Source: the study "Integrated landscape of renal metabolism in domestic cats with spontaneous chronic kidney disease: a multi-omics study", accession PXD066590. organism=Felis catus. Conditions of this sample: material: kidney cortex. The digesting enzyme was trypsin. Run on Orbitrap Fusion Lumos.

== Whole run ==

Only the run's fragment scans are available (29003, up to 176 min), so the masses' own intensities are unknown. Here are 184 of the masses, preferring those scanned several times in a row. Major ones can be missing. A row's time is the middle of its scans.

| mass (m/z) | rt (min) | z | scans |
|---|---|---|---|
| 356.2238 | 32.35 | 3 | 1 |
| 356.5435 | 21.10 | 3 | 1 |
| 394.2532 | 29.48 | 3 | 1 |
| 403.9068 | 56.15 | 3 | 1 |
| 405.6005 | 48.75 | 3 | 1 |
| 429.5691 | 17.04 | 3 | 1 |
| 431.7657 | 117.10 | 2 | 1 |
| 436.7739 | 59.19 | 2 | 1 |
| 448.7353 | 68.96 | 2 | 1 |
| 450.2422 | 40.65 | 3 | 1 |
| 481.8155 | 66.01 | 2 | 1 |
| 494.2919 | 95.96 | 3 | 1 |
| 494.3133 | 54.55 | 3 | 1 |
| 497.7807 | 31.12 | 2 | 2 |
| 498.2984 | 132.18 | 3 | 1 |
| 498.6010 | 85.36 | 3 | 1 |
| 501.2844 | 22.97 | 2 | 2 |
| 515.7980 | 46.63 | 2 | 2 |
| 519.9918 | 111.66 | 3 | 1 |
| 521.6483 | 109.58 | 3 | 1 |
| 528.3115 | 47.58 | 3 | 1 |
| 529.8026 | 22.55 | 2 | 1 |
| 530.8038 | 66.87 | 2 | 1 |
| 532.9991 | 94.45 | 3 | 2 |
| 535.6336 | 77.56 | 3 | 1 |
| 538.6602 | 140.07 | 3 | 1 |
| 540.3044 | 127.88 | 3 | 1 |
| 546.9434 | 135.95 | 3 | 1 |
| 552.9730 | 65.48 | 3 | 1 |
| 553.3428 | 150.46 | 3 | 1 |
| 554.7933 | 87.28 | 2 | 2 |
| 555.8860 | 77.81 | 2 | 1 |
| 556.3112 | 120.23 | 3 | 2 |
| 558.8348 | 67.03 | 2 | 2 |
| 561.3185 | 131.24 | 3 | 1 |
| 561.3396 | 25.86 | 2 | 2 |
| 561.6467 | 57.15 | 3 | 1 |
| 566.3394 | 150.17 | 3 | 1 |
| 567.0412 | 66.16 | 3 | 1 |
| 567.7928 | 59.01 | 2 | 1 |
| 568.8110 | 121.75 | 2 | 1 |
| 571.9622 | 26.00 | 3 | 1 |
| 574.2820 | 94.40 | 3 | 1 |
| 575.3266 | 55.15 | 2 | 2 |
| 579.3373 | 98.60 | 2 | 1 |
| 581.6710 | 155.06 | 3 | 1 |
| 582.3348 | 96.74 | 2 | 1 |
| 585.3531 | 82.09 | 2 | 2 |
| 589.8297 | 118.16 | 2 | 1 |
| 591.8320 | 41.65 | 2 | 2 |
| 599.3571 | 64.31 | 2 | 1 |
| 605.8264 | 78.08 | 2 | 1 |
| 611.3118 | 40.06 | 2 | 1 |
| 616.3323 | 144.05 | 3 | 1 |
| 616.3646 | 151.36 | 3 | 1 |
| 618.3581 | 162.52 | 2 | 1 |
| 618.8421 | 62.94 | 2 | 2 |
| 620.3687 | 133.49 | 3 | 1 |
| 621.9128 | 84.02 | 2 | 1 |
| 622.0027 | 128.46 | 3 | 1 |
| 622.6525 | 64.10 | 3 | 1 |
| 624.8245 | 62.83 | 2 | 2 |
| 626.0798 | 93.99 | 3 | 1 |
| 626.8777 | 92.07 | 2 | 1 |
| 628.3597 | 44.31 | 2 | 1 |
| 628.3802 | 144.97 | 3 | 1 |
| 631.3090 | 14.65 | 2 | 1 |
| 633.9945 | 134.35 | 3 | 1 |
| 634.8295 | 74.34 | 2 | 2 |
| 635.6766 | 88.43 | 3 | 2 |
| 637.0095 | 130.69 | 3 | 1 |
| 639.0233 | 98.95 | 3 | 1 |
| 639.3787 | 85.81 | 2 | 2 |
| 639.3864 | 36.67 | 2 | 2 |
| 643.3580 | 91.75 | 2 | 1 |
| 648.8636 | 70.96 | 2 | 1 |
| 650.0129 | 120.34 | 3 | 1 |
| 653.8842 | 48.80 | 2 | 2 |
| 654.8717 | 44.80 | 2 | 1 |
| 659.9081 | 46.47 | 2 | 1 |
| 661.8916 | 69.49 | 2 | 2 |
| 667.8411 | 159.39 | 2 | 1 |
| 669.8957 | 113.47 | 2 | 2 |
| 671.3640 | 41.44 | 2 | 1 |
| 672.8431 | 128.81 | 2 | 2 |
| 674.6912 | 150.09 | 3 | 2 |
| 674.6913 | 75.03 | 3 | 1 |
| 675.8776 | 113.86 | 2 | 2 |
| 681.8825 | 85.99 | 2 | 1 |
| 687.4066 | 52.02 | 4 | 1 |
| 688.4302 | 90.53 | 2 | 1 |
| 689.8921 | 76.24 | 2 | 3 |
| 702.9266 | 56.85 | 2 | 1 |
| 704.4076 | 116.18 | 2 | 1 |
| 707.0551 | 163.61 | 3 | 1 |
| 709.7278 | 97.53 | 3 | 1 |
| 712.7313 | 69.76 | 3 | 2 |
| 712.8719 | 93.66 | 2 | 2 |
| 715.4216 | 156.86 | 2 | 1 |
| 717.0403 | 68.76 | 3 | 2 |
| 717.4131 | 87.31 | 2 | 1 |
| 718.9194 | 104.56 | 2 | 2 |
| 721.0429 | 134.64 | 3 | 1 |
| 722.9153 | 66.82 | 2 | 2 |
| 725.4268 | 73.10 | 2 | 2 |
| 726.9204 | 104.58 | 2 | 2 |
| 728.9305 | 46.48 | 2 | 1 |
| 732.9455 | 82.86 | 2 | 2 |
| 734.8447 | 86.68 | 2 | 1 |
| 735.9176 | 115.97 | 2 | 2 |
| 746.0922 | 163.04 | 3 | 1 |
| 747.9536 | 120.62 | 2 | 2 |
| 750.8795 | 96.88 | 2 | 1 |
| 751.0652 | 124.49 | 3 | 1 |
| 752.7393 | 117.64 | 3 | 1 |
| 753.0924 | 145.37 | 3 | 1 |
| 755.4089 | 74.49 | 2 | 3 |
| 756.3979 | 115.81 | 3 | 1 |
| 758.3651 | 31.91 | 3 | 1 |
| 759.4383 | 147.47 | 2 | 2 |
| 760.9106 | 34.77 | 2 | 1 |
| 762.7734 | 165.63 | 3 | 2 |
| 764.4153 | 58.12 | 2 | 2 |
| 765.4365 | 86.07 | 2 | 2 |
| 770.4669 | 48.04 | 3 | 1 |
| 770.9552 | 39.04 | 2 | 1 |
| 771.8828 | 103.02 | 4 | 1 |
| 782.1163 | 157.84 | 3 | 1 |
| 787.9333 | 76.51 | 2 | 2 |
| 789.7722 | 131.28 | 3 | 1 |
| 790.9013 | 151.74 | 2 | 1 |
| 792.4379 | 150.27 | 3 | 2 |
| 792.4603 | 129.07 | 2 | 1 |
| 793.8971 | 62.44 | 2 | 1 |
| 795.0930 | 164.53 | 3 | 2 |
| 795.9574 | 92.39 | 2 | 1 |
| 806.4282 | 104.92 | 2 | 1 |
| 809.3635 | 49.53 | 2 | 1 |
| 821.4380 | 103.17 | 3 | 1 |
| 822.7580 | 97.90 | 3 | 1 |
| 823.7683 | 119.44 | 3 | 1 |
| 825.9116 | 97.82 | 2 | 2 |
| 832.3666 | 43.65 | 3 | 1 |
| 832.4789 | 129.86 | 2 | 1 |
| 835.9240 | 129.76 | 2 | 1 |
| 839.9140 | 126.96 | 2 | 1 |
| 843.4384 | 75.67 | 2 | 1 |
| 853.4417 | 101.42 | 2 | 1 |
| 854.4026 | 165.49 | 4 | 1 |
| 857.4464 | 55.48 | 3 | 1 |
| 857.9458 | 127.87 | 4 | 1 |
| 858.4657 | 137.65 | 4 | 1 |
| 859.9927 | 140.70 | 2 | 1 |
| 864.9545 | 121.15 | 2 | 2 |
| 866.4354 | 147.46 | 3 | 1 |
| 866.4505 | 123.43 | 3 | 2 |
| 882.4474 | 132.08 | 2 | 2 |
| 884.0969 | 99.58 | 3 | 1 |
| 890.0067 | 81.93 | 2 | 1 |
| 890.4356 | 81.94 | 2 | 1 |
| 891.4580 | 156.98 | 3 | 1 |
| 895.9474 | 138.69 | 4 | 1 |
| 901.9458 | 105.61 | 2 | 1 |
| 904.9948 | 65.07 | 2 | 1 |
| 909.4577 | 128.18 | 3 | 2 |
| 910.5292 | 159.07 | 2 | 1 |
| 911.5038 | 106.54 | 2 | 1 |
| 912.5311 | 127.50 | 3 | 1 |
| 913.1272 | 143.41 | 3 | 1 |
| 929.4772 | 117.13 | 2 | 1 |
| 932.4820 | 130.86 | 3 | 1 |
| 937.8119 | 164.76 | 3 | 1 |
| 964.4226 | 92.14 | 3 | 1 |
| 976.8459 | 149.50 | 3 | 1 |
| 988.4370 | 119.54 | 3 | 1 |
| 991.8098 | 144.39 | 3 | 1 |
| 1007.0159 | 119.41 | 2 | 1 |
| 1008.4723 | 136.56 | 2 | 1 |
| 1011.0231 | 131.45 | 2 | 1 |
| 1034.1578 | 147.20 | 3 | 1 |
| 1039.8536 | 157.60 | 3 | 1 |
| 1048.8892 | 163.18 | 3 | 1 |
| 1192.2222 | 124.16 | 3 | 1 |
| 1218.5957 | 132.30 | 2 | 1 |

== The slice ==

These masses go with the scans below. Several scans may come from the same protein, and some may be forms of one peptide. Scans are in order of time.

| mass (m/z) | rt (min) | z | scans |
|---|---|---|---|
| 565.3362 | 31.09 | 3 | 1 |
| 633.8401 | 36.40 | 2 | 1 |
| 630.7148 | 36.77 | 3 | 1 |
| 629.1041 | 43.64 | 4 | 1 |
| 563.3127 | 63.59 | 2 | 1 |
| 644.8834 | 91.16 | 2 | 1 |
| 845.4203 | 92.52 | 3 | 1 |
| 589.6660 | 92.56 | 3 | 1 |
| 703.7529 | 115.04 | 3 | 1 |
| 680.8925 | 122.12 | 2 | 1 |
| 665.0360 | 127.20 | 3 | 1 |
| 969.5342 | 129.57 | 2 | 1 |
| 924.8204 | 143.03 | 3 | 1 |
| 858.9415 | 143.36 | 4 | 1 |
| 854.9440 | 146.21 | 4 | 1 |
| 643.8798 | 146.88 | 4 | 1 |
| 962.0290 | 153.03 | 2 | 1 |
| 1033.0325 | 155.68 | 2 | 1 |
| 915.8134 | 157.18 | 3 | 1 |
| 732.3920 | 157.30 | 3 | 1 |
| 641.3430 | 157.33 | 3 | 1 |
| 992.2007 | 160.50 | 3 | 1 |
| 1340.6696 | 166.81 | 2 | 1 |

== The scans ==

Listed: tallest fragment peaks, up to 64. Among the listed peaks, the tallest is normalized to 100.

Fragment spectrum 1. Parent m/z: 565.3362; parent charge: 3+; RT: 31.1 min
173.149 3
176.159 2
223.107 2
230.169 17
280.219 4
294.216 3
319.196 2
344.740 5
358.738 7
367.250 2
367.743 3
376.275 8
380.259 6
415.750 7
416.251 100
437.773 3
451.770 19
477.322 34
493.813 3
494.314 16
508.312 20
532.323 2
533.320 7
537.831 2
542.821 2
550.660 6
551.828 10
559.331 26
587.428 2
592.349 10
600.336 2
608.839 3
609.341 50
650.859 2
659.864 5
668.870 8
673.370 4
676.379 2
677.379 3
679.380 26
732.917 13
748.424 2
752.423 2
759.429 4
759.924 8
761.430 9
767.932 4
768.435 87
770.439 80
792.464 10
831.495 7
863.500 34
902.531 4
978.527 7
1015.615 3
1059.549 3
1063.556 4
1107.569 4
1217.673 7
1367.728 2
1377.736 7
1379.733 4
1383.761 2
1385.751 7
Ranked matches:
1. (tmt)-K(tmt)EDALSDTK(tmt), 0.99
From: Clusterin (CLU, A0ABI7ZKA1)
What each peak is: y1+ at 376.275, y2+ at 477.322, y3+ at 592.349, y4+ at 679.380, y5+ at 792.464, y6+ at 863.500, y7+ at 978.527, y8+ at 1107.569, b1+ at 587.428, b1++ at 294.216, b2++ at 358.738, b3+ at 831.495, b3++ at 416.251, b4+ at 902.531, b4++ at 451.770, b5+ at 1015.615, b5++ at 508.312, b6++ at 551.828, b7+ at 1217.673, b7++ at 609.341, b8++ at 659.864, b6-H2O++ at 542.821, b7-H2O++ at 600.336, b8-H2O++ at 650.859, precursor-H2O+++ at 559.331, tag ion at 230.169

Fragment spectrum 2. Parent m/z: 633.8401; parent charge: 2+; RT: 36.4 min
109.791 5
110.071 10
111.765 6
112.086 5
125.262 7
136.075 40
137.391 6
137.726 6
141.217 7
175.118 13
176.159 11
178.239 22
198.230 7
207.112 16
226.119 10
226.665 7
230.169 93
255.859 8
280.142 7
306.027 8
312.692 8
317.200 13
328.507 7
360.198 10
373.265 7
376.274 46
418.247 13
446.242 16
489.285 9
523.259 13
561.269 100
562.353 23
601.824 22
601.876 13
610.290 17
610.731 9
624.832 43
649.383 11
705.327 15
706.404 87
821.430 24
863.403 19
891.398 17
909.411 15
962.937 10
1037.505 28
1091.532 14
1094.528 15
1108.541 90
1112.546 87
Ranked matches:
1. (tmt)-SEDGSWK(tmt), 0.99
From: Acyl-coenzyme A thioesterase THEM4 (THEM4, A0ABI7ZEE3)
What each peak is: y1+ at 376.274, y2+ at 562.353, y3+ at 649.383, y4+ at 706.404, y5+ at 821.430, b1+ at 317.200, b2+ at 446.242, b3+ at 561.269, b5+ at 705.327, b6+ at 891.398, a2+ at 418.247, a6+ at 863.403, precursor-H2O++ at 624.832, tag ion at 230.169

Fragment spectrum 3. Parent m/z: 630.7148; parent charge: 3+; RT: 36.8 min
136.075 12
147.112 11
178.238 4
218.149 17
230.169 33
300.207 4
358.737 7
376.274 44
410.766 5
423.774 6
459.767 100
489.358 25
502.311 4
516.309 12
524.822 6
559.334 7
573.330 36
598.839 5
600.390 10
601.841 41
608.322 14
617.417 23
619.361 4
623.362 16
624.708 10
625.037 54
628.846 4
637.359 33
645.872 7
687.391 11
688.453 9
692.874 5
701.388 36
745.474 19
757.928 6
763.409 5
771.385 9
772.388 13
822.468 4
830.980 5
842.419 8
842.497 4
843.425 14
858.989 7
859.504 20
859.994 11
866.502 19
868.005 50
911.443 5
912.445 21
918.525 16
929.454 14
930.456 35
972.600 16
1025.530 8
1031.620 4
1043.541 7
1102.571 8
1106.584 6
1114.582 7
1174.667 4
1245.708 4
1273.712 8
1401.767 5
Ranked matches:
1. (tmt)-K(tmt)ESDLNGAQIK(tmt), 0.99
From: Lamin B1 (LMNB1, A0ABI7YM16)
What each peak is: y1+ at 376.274, y2+ at 489.358, y3+ at 617.417, y4+ at 688.453, y5+ at 745.474, y7+ at 972.600, y9+ at 1174.667, b2++ at 358.737, b4+ at 918.525, b4++ at 459.767, b5++ at 516.309, b6++ at 573.330, b7++ at 601.841, b8+ at 1273.712, b8++ at 637.359, b9+ at 1401.767, b9++ at 701.388, b10++ at 757.928, y3-NH3+ at 600.390, y6-NH3+ at 842.497, b8-NH3++ at 628.846, b9-NH3++ at 692.874, a8+ at 1245.708, precursor-H2O+++ at 624.708, precursor-NH3+++ at 625.037, tag ion at 230.169

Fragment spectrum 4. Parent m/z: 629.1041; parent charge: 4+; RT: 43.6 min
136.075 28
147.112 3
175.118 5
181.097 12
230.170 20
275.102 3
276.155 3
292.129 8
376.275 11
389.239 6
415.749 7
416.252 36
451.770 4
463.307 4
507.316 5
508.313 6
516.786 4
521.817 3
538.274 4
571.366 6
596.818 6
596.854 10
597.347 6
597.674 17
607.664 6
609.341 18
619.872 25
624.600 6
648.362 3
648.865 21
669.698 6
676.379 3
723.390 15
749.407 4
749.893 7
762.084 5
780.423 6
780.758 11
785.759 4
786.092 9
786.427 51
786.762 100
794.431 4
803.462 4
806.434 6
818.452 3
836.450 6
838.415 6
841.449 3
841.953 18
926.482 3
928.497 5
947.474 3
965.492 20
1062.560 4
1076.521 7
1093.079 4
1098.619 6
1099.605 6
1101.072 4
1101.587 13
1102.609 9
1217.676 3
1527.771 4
Compared with scan 1, the neutral mass is about 819.40 Da heavier. Recurring here: scan 1's b3++, b4++, b5++, b7+, b7++ and y1+.
Ranked matches:
1. (tmt)-K(tmt)EDALSDTK(tmt)DSEMK(tmt), 0.99
From: Clusterin (CLU, A0ABI7ZKA1)
What each peak is: y1+ at 376.275, y2+ at 507.316, y4+ at 723.390, y5+ at 838.415, y7++ at 648.865, y9++ at 749.893, y10++ at 806.434, y11++ at 841.953, b3++ at 416.252, b4++ at 451.770, b5++ at 508.313, b7+ at 1217.676, b7++ at 609.341, b10+++ at 597.674, b12+++ at 669.698, precursor-H2O++++ at 624.600, tag ion at 230.170

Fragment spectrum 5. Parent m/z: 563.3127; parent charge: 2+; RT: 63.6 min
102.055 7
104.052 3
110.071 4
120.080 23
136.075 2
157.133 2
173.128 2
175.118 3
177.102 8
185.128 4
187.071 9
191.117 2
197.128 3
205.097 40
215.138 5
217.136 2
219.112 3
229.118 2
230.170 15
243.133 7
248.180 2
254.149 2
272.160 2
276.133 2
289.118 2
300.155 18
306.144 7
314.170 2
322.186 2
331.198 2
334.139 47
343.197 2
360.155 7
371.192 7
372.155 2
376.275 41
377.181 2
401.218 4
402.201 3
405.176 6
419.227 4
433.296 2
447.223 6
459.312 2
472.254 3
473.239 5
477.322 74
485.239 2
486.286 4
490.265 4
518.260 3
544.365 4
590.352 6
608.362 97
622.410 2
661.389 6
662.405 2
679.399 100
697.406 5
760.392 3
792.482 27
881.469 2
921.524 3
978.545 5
Ranked matches:
1. FGELAMTK(tmt), 0.99
From: enoyl-CoA hydratase (HADHA, A0ABI7XMS2)
What each peak is: y1+ at 376.275, y2+ at 477.322, y3+ at 608.362, y4+ at 679.399, y5+ at 792.482, y6+ at 921.524, y7+ at 978.545, b2+ at 205.097, b3+ at 334.139, b4+ at 447.223, b5+ at 518.260, y2-H2O+ at 459.312, y3-H2O+ at 590.352, y4-H2O+ at 661.389, y4-H2O++ at 331.198, a2+ at 177.102, a3+ at 306.144, a4+ at 419.227, a5+ at 490.265, int(LA-CO) at 157.133, int(LA) at 185.128, int(GE) at 187.071, int(EL-CO) at 215.138, int(EL) at 243.133, int(GEL) at 300.155, int(ELA) at 314.170, int(GELA) at 371.192, imm. E at 102.055, imm. M at 104.052, imm. F at 120.080, tag ion at 230.170

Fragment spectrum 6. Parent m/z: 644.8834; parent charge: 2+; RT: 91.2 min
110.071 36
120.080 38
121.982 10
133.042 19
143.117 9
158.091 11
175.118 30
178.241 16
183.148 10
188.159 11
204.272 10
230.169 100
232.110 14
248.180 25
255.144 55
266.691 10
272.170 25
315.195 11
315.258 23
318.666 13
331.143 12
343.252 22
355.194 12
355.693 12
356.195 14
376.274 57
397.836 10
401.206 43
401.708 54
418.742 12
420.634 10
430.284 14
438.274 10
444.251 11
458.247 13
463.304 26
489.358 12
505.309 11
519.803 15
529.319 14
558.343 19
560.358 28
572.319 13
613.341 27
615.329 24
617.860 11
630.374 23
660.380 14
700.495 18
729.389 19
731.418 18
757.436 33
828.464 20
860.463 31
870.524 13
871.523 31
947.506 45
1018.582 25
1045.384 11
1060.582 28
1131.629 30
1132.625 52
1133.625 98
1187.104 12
Ranked matches:
1. (tmt)-LSQAQLFPR, 0.99
From: Acyl-coenzyme A thioesterase THEM4 (THEM4, A0ABI7ZEE3)
What each peak is: y1+ at 175.118, y2+ at 272.170, y5+ at 660.380, y6+ at 731.418, b1+ at 343.252, b2+ at 430.284, b3+ at 558.343, b5+ at 757.436, b6+ at 870.524, y1-NH3+ at 158.091, y2-NH3+ at 255.144, a1+ at 315.258, imm. F at 120.080, tag ion at 230.169

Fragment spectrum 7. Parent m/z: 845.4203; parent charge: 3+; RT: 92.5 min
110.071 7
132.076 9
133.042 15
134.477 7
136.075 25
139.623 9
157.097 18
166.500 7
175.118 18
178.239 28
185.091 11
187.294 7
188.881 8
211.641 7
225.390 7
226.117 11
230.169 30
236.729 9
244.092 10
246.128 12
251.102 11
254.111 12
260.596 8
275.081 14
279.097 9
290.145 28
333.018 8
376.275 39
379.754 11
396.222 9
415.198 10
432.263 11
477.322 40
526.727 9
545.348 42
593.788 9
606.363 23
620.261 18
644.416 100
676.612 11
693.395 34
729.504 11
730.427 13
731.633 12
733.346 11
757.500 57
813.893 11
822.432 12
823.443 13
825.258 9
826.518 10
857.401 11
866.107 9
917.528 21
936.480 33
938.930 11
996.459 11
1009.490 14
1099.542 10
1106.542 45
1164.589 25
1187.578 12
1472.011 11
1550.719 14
Ranked matches:
1. (tmt)-TTIVIC(cam)C(cam)SPSSYNESETK(tmt), 0.99
From: Kinesin-like protein (KIF5B, A0ABI7ZCV5)
What each peak is: y1+ at 376.275, y2+ at 477.322, y3+ at 606.363, y4+ at 693.395, y5+ at 822.432, y6+ at 936.480, y7+ at 1099.542, y8++ at 593.788, b2+ at 432.263, b3+ at 545.348, b4+ at 644.416, b5+ at 757.500, b6+ at 917.528, b8+ at 1164.589, a5+ at 729.504, int(SP-CO) at 157.097, int(SP) at 185.091, int(NE) at 244.092, int(SY) at 251.102, imm. C(cam) at 133.042, imm. Y at 136.075, tag ion at 230.169

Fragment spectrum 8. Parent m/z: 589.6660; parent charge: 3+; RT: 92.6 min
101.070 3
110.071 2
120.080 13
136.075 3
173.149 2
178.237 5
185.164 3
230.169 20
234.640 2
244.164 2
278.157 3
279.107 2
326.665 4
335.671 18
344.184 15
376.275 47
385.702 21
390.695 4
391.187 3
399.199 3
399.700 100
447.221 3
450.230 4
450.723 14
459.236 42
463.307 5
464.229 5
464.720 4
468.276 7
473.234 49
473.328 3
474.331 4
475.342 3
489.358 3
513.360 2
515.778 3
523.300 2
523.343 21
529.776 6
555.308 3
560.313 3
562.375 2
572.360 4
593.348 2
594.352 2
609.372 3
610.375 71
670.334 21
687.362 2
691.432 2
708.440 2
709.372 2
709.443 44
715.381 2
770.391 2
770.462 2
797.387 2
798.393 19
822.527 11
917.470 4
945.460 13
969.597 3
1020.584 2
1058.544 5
Ranked matches:
1. (tmt)-THSDQFLVSFK(tmt), 0.99
From: ATP synthase subunit gamma (ATP5F1C, A0ABI7YGW2)
What each peak is: y1+ at 376.275, y2+ at 523.343, y3+ at 610.375, y4+ at 709.443, y5+ at 822.527, y6+ at 969.597, b2+ at 468.276, b2++ at 234.640, b3+ at 555.308, b3++ at 278.157, b4+ at 670.334, b4++ at 335.671, b5+ at 798.393, b5++ at 399.700, b6+ at 945.460, b6++ at 473.234, b7+ at 1058.544, b7++ at 529.776, y3-NH3+ at 593.348, y4-H2O+ at 691.432, b4-H2O++ at 326.665, b5-H2O++ at 390.695, b5-NH3++ at 391.187, b6-H2O++ at 464.229, b6-NH3++ at 464.720, a6+ at 917.470, imm. Q at 101.070, imm. H at 110.071, imm. F at 120.080, tag ion at 230.169

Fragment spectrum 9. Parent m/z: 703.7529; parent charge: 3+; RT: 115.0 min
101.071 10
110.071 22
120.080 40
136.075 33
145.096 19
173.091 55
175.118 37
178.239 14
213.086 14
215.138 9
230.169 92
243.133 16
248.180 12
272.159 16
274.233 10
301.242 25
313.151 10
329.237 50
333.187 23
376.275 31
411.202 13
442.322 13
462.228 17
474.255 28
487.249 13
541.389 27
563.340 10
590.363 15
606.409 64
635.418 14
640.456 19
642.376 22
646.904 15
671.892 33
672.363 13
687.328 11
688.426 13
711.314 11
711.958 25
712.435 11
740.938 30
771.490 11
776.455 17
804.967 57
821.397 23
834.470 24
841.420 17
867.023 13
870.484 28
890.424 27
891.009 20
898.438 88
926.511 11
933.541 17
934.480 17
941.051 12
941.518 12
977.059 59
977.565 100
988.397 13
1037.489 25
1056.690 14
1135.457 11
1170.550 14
Ranked matches:
1. (tmt)-VIVVVK(tmt)DGPGFYTTR, 0.99
From: enoyl-CoA hydratase (HADHA, A0ABI7XMS2)
What each peak is: y1+ at 175.118, y7+ at 841.420, y8+ at 898.438, y13++ at 834.470, y14++ at 891.009, b1+ at 329.237, b2+ at 442.322, b3+ at 541.389, b4+ at 640.456, b7++ at 606.409, b10++ at 711.958, b12++ at 867.023, a1+ at 301.242, imm. F at 120.080, imm. Y at 136.075, tag ion at 230.169

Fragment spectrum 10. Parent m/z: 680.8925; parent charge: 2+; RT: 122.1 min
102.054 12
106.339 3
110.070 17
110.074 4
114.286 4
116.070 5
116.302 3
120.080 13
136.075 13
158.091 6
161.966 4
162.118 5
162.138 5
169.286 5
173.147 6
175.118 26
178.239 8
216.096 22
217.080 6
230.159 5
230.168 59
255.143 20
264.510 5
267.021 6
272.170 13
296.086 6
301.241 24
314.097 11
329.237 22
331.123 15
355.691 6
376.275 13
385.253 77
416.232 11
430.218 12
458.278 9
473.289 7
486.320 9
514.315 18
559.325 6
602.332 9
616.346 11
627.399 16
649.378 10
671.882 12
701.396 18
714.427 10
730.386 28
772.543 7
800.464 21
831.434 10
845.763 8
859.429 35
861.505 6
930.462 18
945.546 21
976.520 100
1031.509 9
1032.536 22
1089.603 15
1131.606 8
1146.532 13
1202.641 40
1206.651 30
Ranked matches:
1. (tmt)-VGQISFDLPR, 0.99
From: AAA+ ATPase domain-containing protein (AFG3L2, A0ABI7W9F3)
What each peak is: y1+ at 175.118, y2+ at 272.170, y3+ at 385.253, y9+ at 1032.536, b1+ at 329.237, b3+ at 514.315, b4+ at 627.399, b5+ at 714.427, b6+ at 861.505, b7+ at 976.520, b8+ at 1089.603, y1-NH3+ at 158.091, y2-NH3+ at 255.143, a1+ at 301.241, a3+ at 486.320, precursor-H2O++ at 671.882, imm. F at 120.080, tag ion at 230.168

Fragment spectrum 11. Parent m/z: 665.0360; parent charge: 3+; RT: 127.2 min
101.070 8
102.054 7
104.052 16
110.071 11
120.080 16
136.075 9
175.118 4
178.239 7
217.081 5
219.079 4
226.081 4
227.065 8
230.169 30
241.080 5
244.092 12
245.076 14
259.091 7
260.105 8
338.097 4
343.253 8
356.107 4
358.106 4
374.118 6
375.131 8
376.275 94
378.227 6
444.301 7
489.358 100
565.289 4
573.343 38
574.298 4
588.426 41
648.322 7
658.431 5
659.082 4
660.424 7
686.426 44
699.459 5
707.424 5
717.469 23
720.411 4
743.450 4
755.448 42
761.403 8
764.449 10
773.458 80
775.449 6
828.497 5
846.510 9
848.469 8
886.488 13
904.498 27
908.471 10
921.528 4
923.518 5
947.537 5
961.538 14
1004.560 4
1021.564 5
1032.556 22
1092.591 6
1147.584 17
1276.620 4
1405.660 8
Ranked matches:
1. (tmt)-LTELSMQDEEVIK(tmt), 0.99
From: Mitochondrial import inner membrane translocase subunit (TIMM10, A0ABI7ZAG0)
What each peak is: y1+ at 376.275, y2+ at 489.358, y3+ at 588.426, y4+ at 717.469, y5+ at 846.510, y6+ at 961.538, b1+ at 343.253, b2+ at 444.301, b3+ at 573.343, b4+ at 686.426, b5+ at 773.458, b6+ at 904.498, b7+ at 1032.556, b8+ at 1147.584, b9+ at 1276.620, b10+ at 1405.660, y4-H2O+ at 699.459, y5-H2O+ at 828.497, b5-H2O+ at 755.448, b6-H2O+ at 886.488, a4+ at 658.431, a7+ at 1004.560, int(DE-CO) at 217.081, int(SM) at 219.079, int(DE-H2O) at 227.065, int(EE-H2O) at 241.080, int(QD) at 244.092, int(DE) at 245.076, int(EE) at 259.091, int(MQ) at 260.105, int(DEE-H2O) at 356.107, int(DEE) at 374.118, int(MQD) at 375.131, imm. Q at 101.070, imm. E at 102.054, imm. M at 104.052, tag ion at 230.169

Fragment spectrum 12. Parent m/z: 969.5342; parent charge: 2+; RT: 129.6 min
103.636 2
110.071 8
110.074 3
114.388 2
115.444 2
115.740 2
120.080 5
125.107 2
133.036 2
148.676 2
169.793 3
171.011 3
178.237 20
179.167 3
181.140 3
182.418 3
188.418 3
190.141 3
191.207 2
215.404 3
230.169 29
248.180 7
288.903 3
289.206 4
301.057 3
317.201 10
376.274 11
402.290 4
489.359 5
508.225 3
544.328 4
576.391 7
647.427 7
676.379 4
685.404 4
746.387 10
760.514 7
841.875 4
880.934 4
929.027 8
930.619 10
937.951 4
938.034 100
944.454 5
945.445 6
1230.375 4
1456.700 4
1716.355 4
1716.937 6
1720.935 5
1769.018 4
Ranked matches:
1. (tmt)-SLNSDM(ox)DGILASLK(tmt), 0.99
From: enoyl-CoA hydratase (HADHA, A0ABI7XMS2)
What each peak is: y1+ at 376.274, y2+ at 489.359, y3+ at 576.391, y4+ at 647.427, y5+ at 760.514, y7+ at 930.619, b1+ at 317.201, b3+ at 544.328, b5+ at 746.387, b7-CH4SO+ at 944.454, a1+ at 289.206, a2+ at 402.290, tag ion at 230.169

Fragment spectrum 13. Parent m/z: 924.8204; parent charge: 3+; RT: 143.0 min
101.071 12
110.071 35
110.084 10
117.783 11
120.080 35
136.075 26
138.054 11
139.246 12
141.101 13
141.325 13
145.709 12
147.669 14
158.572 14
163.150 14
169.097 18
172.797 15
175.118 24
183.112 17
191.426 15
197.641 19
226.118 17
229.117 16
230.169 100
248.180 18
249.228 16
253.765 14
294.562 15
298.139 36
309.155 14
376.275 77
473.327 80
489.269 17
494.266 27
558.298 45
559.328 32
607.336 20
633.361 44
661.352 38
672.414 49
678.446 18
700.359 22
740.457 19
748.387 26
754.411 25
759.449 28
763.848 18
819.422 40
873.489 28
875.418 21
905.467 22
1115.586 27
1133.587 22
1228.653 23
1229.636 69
Ranked matches:
1. (tmt)-TLDLSNNQLSEVPAELADC(cam)PK(tmt), 0.99
From: B3/B4 tRNA-binding domain-containing protein (LRRC47, A0ABI8AMI9)
What each peak is: y1+ at 376.275, y2+ at 473.327, y3+ at 633.361, y4+ at 748.387, y5+ at 819.422, y9+ at 1229.636, b3+ at 559.328, b4+ at 672.414, b5+ at 759.449, b6+ at 873.489, b8+ at 1115.586, int(PAE) at 298.139, imm. Q at 101.071, tag ion at 230.169

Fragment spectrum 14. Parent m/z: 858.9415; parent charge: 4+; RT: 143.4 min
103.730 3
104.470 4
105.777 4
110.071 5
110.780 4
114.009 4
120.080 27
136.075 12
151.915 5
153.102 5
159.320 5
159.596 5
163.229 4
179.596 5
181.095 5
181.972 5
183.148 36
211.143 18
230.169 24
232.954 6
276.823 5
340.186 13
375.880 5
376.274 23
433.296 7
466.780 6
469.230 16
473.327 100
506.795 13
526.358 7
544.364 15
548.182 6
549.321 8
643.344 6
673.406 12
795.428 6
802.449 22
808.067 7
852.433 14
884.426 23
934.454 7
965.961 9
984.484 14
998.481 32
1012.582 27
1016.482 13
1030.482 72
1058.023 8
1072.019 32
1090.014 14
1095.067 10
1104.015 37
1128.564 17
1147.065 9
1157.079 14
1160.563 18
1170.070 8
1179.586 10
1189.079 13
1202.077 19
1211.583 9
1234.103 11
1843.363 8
Ranked matches:
1. (tmt)-ATFM(ox)VGSYGPRPEEYEFLTPIEEAPK(tmt), 0.99
From: Rho GDP dissociation inhibitor beta (ARHGDIB, A0ABI7ZW65)
What each peak is: y1+ at 376.274, y2+ at 473.327, y3+ at 544.364, y4+ at 673.406, y5+ at 802.449, y7+ at 1012.582, y7++ at 506.795, b3+ at 549.321, b5+ at 795.428, b14++ at 884.426, b15++ at 965.961, b16++ at 1030.482, b17++ at 1104.015, b18++ at 1160.563, b19-H2O++ at 1202.077, int(PI-CO) at 183.148, int(PI) at 211.143, int(PIE) at 340.186, int(PIEE) at 469.230, imm. F at 120.080, imm. Y at 136.075, tag ion at 230.169

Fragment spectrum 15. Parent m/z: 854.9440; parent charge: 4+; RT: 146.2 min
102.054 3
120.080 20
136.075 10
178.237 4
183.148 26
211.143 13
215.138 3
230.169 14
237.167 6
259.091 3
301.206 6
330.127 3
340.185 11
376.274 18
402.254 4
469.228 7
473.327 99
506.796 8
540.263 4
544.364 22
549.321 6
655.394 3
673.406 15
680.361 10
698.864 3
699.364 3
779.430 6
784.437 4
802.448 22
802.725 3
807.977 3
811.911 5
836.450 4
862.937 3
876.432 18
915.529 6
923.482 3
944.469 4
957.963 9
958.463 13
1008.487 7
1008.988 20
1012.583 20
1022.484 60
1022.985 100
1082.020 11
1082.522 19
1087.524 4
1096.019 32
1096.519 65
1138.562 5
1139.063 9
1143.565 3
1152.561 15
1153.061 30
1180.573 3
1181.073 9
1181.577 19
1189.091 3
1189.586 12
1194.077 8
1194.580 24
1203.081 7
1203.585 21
Against scan 14, this peptide measures about 15.99 Da lighter. Recurring here: scan 14's b3+, y1+, y2+, y3+, y4+, y5+, y7+ and y7++. Shifted by that mass, divided by the ion's charge: scan 14's b5+ to 779.430, b14++ to 876.432, b15++ to 957.963, b16++ to 1022.484, b17++ to 1096.019.
Ranked matches:
1. (tmt)-ATFMVGSYGPRPEEYEFLTPIEEAPK(tmt), 0.99
From: Rho GDP dissociation inhibitor beta (ARHGDIB, A0ABI7ZW65)
What each peak is: y1+ at 376.274, y2+ at 473.327, y2++ at 237.167, y3+ at 544.364, y4+ at 673.406, y5+ at 802.448, y6+ at 915.529, y7+ at 1012.583, y7++ at 506.796, b1+ at 301.206, b2+ at 402.254, b3+ at 549.321, b4+ at 680.361, b5+ at 779.430, b6+ at 836.450, b7+ at 923.482, b9+ at 1143.565, b11++ at 698.864, b13++ at 811.911, b14++ at 876.432, b15++ at 957.963, b16++ at 1022.484, b17++ at 1096.019, b18++ at 1152.561, b19++ at 1203.081, y4-H2O+ at 655.394, y5-H2O+ at 784.437, b19-H2O++ at 1194.077, b19-NH3++ at 1194.580, int(PI-CO) at 183.148, int(PI) at 211.143, int(LT) at 215.138, int(EE) at 259.091, int(EEA) at 330.127, int(PIE) at 340.185, int(PIEE) at 469.228, int(PIEEA) at 540.263, imm. E at 102.054, imm. F at 120.080, imm. Y at 136.075, tag ion at 230.169, b11++ 13C at 699.364, b15++ 13C at 958.463, b16++ 13C at 1022.985, b17++ 13C at 1096.519, b18++ 13C at 1153.061

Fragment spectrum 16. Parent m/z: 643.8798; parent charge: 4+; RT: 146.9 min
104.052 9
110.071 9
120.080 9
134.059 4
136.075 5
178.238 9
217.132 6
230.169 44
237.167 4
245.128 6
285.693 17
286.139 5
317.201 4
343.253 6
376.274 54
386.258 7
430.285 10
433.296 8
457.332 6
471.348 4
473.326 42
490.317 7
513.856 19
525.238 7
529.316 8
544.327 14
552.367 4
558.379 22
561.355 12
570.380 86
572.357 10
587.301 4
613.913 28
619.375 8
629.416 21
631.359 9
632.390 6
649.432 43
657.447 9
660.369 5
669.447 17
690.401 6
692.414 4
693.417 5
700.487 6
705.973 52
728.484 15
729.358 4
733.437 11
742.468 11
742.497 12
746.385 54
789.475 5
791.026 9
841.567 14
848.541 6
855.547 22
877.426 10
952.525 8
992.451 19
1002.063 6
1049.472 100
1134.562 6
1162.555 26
Against scan 12, the neutral mass is about 634.44 Da heavier. Recurring here: that scan's b1+, b3+, b5+ and y1+.
Ranked matches:
1. (tmt)-SLNSDMDGILASLK(tmt)VPPK(tmt), 0.99
From: enoyl-CoA hydratase (HADHA, A0ABI7XMS2)
What each peak is: y1+ at 376.274, y2+ at 473.326, y2++ at 237.167, y3+ at 570.380, y3++ at 285.693, y4+ at 669.447, y5++ at 513.856, y7++ at 613.913, y8++ at 649.432, y9++ at 705.973, y11++ at 791.026, y12++ at 848.541, b1+ at 317.201, b2+ at 430.285, b3+ at 544.327, b4+ at 631.359, b5+ at 746.385, b6+ at 877.426, b7+ at 992.451, b8+ at 1049.472, b9+ at 1162.555, b14++ at 952.525, b15++ at 1002.063, y3-H2O+ at 552.367, b5-NH3+ at 729.358, a9+ at 1134.562, int(DGI) at 286.139, int(K(tmt)V) at 457.332, int(LK(tmt)) at 471.348, int(SLK(tmt)) at 558.379, int(ASLK(tmt)) at 629.416, int(SLK(tmt)V) at 657.447, imm. M at 104.052, tag ion at 230.169

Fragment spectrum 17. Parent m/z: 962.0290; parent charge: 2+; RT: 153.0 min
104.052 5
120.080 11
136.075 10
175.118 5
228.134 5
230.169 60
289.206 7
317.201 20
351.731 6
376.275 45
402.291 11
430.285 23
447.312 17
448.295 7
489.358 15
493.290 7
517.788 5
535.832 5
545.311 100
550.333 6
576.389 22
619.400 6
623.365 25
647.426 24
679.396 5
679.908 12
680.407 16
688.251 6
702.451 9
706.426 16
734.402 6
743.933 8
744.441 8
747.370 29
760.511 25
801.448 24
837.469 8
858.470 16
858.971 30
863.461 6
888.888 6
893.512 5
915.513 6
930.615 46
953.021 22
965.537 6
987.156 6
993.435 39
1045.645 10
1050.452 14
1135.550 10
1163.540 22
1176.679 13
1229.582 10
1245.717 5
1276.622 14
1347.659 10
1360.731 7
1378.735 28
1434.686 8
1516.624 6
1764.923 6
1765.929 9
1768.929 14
Relative to scan 12, the neutral mass is about 15.01 Da lighter. Shared peaks include that scan's b1+, y1+, y2+, y3+, y4+, y5+ and y7+.
Ranked matches:
1. (tmt)-SLN(deam)SDMDGILASLK(tmt), 0.99
From: enoyl-CoA hydratase (HADHA, A0ABI7XMS2)
What each peak is: y1+ at 376.275, y2+ at 489.358, y3+ at 576.389, y4+ at 647.426, y5+ at 760.511, y7+ at 930.615, y8+ at 1045.645, y9+ at 1176.679, y11+ at 1378.735, b1+ at 317.201, b2+ at 430.285, b3+ at 545.311, b5+ at 747.370, b7+ at 993.435, b8+ at 1050.452, b9+ at 1163.540, b10+ at 1276.622, b11+ at 1347.659, b12+ at 1434.686, y11-H2O+ at 1360.731, a1+ at 289.206, a2+ at 402.291, a9+ at 1135.550, precursor-H2O++ at 953.021, imm. M at 104.052, tag ion at 230.169

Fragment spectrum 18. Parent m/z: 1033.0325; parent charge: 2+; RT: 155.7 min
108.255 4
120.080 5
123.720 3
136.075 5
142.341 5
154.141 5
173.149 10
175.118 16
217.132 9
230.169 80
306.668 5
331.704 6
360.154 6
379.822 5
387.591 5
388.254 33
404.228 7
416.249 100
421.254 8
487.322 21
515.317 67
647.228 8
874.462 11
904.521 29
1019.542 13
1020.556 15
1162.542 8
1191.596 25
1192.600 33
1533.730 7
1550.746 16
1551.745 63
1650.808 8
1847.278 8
Ranked matches:
1. (tmt)-WVPFDGDDIQLEFVR, 0.99
From: Dolichyl-diphosphooligosaccharide--protein glycosyltransferase 48 kDa subunit (DDOST, A0ABI7ZZP4)
What each peak is: y1+ at 175.118, y3+ at 421.254, y7+ at 904.521, y8+ at 1019.542, y10+ at 1191.596, y13+ at 1550.746, b1+ at 416.249, b2+ at 515.317, b5+ at 874.462, y3-NH3+ at 404.228, a1+ at 388.254, a2+ at 487.322, int(PFD) at 360.154, int(PFDGDD) at 647.228, imm. F at 120.080, tag ion at 230.169, y10+ 13C at 1192.600

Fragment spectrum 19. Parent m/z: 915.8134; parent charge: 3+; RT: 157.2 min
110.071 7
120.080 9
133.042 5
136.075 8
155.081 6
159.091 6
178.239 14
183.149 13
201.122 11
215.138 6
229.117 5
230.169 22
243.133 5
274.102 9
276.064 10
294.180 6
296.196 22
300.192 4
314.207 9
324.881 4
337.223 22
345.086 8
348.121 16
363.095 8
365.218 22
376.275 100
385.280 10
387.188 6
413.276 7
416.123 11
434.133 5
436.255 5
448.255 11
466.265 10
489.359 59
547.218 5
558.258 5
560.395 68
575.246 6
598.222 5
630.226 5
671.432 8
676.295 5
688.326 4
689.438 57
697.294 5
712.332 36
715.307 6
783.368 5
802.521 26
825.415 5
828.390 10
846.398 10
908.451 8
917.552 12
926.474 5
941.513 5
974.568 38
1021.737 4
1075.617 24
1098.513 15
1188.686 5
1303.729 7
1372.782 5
Ranked matches:
1. LSLVC(cam)DSAPGPITMDLTGDLEALK(tmt), 0.99
From: Rho GDP dissociation inhibitor beta (ARHGDIB, A0ABI7ZW65)
What each peak is: y1+ at 376.275, y2+ at 489.359, y3+ at 560.395, y4+ at 689.438, y5+ at 802.521, y6+ at 917.552, y7+ at 974.568, y8+ at 1075.617, y10+ at 1303.729, b2+ at 201.122, b3+ at 314.207, b4+ at 413.276, b6+ at 688.326, b8+ at 846.398, y4-H2O+ at 671.432, y16-H2O++ at 941.513, b3-H2O+ at 296.196, b8-H2O+ at 828.390, a4+ at 385.280, int(PG) at 155.081, int(IT) at 215.138, int(DL) at 229.117, int(LE) at 243.133, int(DSA) at 274.102, int(C(cam)D) at 276.064, int(SLV) at 300.192, int(C(cam)DS-H2O) at 345.086, int(TMD) at 348.121, int(C(cam)DS) at 363.095, int(PGPI) at 365.218, int(DLTG) at 387.188, int(C(cam)DSA) at 434.133, int(PGPIT) at 466.265, int(PITMD) at 558.258, imm. C(cam) at 133.042, tag ion at 230.169

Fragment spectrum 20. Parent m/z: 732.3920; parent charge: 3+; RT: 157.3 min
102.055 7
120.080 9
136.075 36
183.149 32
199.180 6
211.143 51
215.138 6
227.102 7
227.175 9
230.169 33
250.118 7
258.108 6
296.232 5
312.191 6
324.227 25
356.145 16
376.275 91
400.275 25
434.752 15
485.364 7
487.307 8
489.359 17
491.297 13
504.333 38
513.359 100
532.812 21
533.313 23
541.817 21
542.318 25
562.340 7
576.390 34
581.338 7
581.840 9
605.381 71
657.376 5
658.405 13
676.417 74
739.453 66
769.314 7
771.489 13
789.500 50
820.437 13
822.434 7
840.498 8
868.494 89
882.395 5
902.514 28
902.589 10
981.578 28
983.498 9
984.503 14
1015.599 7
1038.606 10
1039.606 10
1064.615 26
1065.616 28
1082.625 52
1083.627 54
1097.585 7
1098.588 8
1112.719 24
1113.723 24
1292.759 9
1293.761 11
Ranked matches:
1. NYQEYALANIIYYSLK(tmt), 0.99
From: ATP synthase subunit gamma (ATP5F1C, A0ABI7YGW2)
What each peak is: y1+ at 376.275, y2+ at 489.359, y3+ at 576.390, y4+ at 739.453, y5+ at 902.514, y6+ at 1015.599, b6+ at 769.314, b7+ at 882.395, a2+ at 250.118, imm. E at 102.055, imm. Y at 136.075, tag ion at 230.169

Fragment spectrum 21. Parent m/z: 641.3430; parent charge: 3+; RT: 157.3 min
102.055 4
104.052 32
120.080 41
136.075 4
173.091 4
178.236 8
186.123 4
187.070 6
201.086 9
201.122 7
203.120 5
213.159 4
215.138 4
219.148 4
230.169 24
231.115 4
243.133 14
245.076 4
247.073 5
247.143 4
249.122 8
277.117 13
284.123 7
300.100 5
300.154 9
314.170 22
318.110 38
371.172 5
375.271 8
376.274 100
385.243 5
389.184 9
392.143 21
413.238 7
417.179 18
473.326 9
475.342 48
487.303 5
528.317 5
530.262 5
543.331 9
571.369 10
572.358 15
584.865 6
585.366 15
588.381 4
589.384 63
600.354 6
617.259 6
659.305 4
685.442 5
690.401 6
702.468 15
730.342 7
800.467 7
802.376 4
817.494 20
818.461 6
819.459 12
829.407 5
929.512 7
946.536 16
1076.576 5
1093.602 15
Ranked matches:
1. ADMVIEAVFEDLNVK(tmt), 0.99
From: enoyl-CoA hydratase (HADHA, A0ABI7XMS2)
What each peak is: y1+ at 376.274, y2+ at 475.342, y3+ at 589.384, y4+ at 702.468, y5+ at 817.494, y6+ at 946.536, y7+ at 1093.602, b2+ at 187.070, b3+ at 318.110, b4+ at 417.179, b5+ at 530.262, b6+ at 659.305, b7+ at 730.342, b8+ at 829.407, y3-NH3+ at 572.358, y4-NH3+ at 685.442, y5-NH3+ at 800.467, y6-NH3+ at 929.512, y7-NH3+ at 1076.576, b3-H2O+ at 300.100, a4+ at 389.184, int(EA-CO) at 173.091, int(EA) at 201.086, int(MV-CO) at 203.120, int(VI) at 213.159, int(IE-CO) at 215.138, int(VF-CO) at 219.148, int(MV) at 231.115, int(IE) at 243.133, int(ED) at 245.076, int(DM) at 247.073, int(VF) at 247.143, int(FE-CO) at 249.122, int(FE) at 277.117, int(EAV) at 300.154, int(IEA) at 314.170, int(FED) at 392.143, int(VIEA) at 413.238, imm. E at 102.055, imm. M at 104.052, imm. F at 120.080, tag ion at 230.169

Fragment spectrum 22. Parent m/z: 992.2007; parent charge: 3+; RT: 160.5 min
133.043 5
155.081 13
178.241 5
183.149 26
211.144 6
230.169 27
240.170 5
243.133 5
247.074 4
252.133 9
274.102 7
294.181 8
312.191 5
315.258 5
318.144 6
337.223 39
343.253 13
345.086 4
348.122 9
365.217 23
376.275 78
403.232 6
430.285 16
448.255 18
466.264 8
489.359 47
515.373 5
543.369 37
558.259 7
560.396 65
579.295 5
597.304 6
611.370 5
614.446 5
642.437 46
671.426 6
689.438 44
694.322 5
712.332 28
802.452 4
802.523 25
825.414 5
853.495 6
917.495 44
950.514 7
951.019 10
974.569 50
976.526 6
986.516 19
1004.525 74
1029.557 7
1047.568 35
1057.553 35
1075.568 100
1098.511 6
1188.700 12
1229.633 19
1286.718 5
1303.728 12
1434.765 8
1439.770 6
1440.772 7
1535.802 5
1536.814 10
Compared with scan 19, the neutral mass is about 229.16 Da heavier. The peaks in common include scan 19's y1+, y2+, y3+, y4+, y5+, y7+ and y10+. Moved by the same mass: that scan's b2+ to 430.285, b3+ to 543.369, b4+ to 642.437, b6+ to 917.495, b8+ to 1075.568.
Ranked matches:
1. (tmt)-LSLVC(cam)DSAPGPITMDLTGDLEALK(tmt), 0.99
From: Rho GDP dissociation inhibitor beta (ARHGDIB, A0ABI7ZW65)
What each peak is: y1+ at 376.275, y2+ at 489.359, y3+ at 560.396, y4+ at 689.438, y5+ at 802.523, y7+ at 974.569, y9+ at 1188.700, y10+ at 1303.728, y11+ at 1434.765, y12+ at 1535.802, y16++ at 950.514, y18++ at 1029.557, b1+ at 343.253, b2+ at 430.285, b3+ at 543.369, b4+ at 642.437, b6+ at 917.495, b7+ at 1004.525, b8+ at 1075.568, b10+ at 1229.633, b12+ at 1439.770, y4-H2O+ at 671.426, b8-H2O+ at 1057.553, a1+ at 315.258, a3+ at 515.373, a4+ at 614.446, a7+ at 976.526, a8+ at 1047.568, precursor-NH3+++ at 986.516, int(PG) at 155.081, int(PI-CO) at 183.149, int(PI) at 211.144, int(LE) at 243.133, int(MD) at 247.074, int(PGP) at 252.133, int(DSA) at 274.102, int(PIT-H2O) at 294.181, int(PIT) at 312.191, int(TMD) at 348.122, int(PGPI) at 365.217, int(PGPIT) at 466.264, int(PITMD) at 558.259, int(PGPITM) at 597.304, imm. C(cam) at 133.043, tag ion at 230.169, y16++ 13C at 951.019, b12+ 13C at 1440.772

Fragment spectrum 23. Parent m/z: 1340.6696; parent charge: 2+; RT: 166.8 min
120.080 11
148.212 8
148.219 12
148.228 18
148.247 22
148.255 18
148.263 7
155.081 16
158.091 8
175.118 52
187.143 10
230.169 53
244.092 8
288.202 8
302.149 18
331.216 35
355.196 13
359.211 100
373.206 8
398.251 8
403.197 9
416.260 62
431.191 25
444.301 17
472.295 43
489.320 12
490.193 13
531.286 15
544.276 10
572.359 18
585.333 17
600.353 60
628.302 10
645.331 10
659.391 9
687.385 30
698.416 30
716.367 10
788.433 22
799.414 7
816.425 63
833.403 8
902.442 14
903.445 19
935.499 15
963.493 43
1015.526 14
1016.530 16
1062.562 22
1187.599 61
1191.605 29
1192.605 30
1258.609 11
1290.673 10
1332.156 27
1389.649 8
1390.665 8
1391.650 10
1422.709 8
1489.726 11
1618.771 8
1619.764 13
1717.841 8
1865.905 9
Ranked matches:
1. (tmt)-ELQSEFVEVMNEIWANDQIR picked at isotope +1, 0.99
From: enoyl-CoA hydratase (HADHA, A0ABI7XMS2)
What each peak is: y1+ at 175.118, y2+ at 288.202, y3+ at 416.260, y4+ at 531.286, y5+ at 645.331, y6+ at 716.367, y7+ at 902.442, y8+ at 1015.526, y10+ at 1258.609, y11+ at 1389.649, b1+ at 359.211, b2+ at 472.295, b3+ at 600.353, b4+ at 687.385, b5+ at 816.425, b6+ at 963.493, b7+ at 1062.562, b8+ at 1191.605, b9+ at 1290.673, y1-NH3+ at 158.091, y3-H2O+ at 398.251, y5-NH3+ at 628.302, a1+ at 331.216, a2+ at 444.301, a3+ at 572.359, a4+ at 659.391, a5+ at 788.433, a6+ at 935.499, int(NE) at 244.092, imm. F at 120.080, tag ion at 230.169, y7+ 13C at 903.445, y8+ 13C at 1016.530, b8+ 13C at 1192.605

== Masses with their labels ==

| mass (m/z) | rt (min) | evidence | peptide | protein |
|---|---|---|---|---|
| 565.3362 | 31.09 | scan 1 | (tmt)-K(tmt)EDALSDTK(tmt) | CLU |
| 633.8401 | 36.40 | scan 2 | (tmt)-SEDGSWK(tmt) | THEM4 |
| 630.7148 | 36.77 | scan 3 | (tmt)-K(tmt)ESDLNGAQIK(tmt) | LMNB1 |
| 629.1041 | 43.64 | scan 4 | (tmt)-K(tmt)EDALSDTK(tmt)DSEMK(tmt) | CLU |
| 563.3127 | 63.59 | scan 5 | FGELAMTK(tmt) | HADHA |
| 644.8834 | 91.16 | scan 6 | (tmt)-LSQAQLFPR | THEM4 |
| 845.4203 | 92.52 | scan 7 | (tmt)-TTIVIC(cam)C(cam)SPSSYNESETK(tmt) | KIF5B |
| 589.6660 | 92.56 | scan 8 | (tmt)-THSDQFLVSFK(tmt) | ATP5F1C |
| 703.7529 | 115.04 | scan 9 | (tmt)-VIVVVK(tmt)DGPGFYTTR | HADHA |
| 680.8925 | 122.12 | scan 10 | (tmt)-VGQISFDLPR | AFG3L2 |
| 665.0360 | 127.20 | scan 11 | (tmt)-LTELSMQDEEVIK(tmt) | TIMM10 |
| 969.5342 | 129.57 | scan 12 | (tmt)-SLNSDM(ox)DGILASLK(tmt) | HADHA |
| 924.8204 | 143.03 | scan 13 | (tmt)-TLDLSNNQLSEVPAELADC(cam)PK(tmt) | LRRC47 |
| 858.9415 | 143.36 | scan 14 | (tmt)-ATFM(ox)VGSYGPRPEEYEFLTPIEEAPK(tmt) | ARHGDIB |
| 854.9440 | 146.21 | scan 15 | (tmt)-ATFMVGSYGPRPEEYEFLTPIEEAPK(tmt) | ARHGDIB |
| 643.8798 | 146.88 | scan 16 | (tmt)-SLNSDMDGILASLK(tmt)VPPK(tmt) | HADHA |
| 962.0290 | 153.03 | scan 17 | (tmt)-SLN(deam)SDMDGILASLK(tmt) | HADHA |
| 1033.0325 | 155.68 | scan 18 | (tmt)-WVPFDGDDIQLEFVR | DDOST |
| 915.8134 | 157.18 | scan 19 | LSLVC(cam)DSAPGPITMDLTGDLEALK(tmt) | ARHGDIB |
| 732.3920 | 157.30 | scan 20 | NYQEYALANIIYYSLK(tmt) | ATP5F1C |
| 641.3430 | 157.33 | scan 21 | ADMVIEAVFEDLNVK(tmt) | HADHA |
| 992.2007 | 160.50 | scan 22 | (tmt)-LSLVC(cam)DSAPGPITMDLTGDLEALK(tmt) | ARHGDIB |
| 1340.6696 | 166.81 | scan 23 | (tmt)-ELQSEFVEVMNEIWANDQIR picked at isotope +1 | HADHA |

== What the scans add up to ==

- Scans 1 and 4: 2 peptides of Clusterin (CLU, A0ABI7ZKA1). These scans cover residues 91-104 of its 458 residues.
- Scans 2 and 6: 2 peptides of Acyl-coenzyme A thioesterase THEM4 (THEM4, A0ABI7ZEE3). These scans cover residues 111-117 and 147-155 of its 282 residues.
- Scans 5, 9, 12, 16, 17, 21 and 23: 6 peptides of enoyl-CoA hydratase (HADHA, A0ABI7XMS2). These scans cover residues 67-86, 327-334, 441-455, 535-549 and 647-664 of its 791 residues.
- Scans 8 and 20: 2 peptides of ATP synthase subunit gamma (ATP5F1C, A0ABI7YGW2). These scans cover residues 144-154 and 228-243 of its 298 residues.
- Scans 14, 15, 19 and 22: 2 peptides of Rho GDP dissociation inhibitor beta (ARHGDIB, A0ABI7ZW65). These scans cover residues 110-133 and 177-202 of its 239 residues.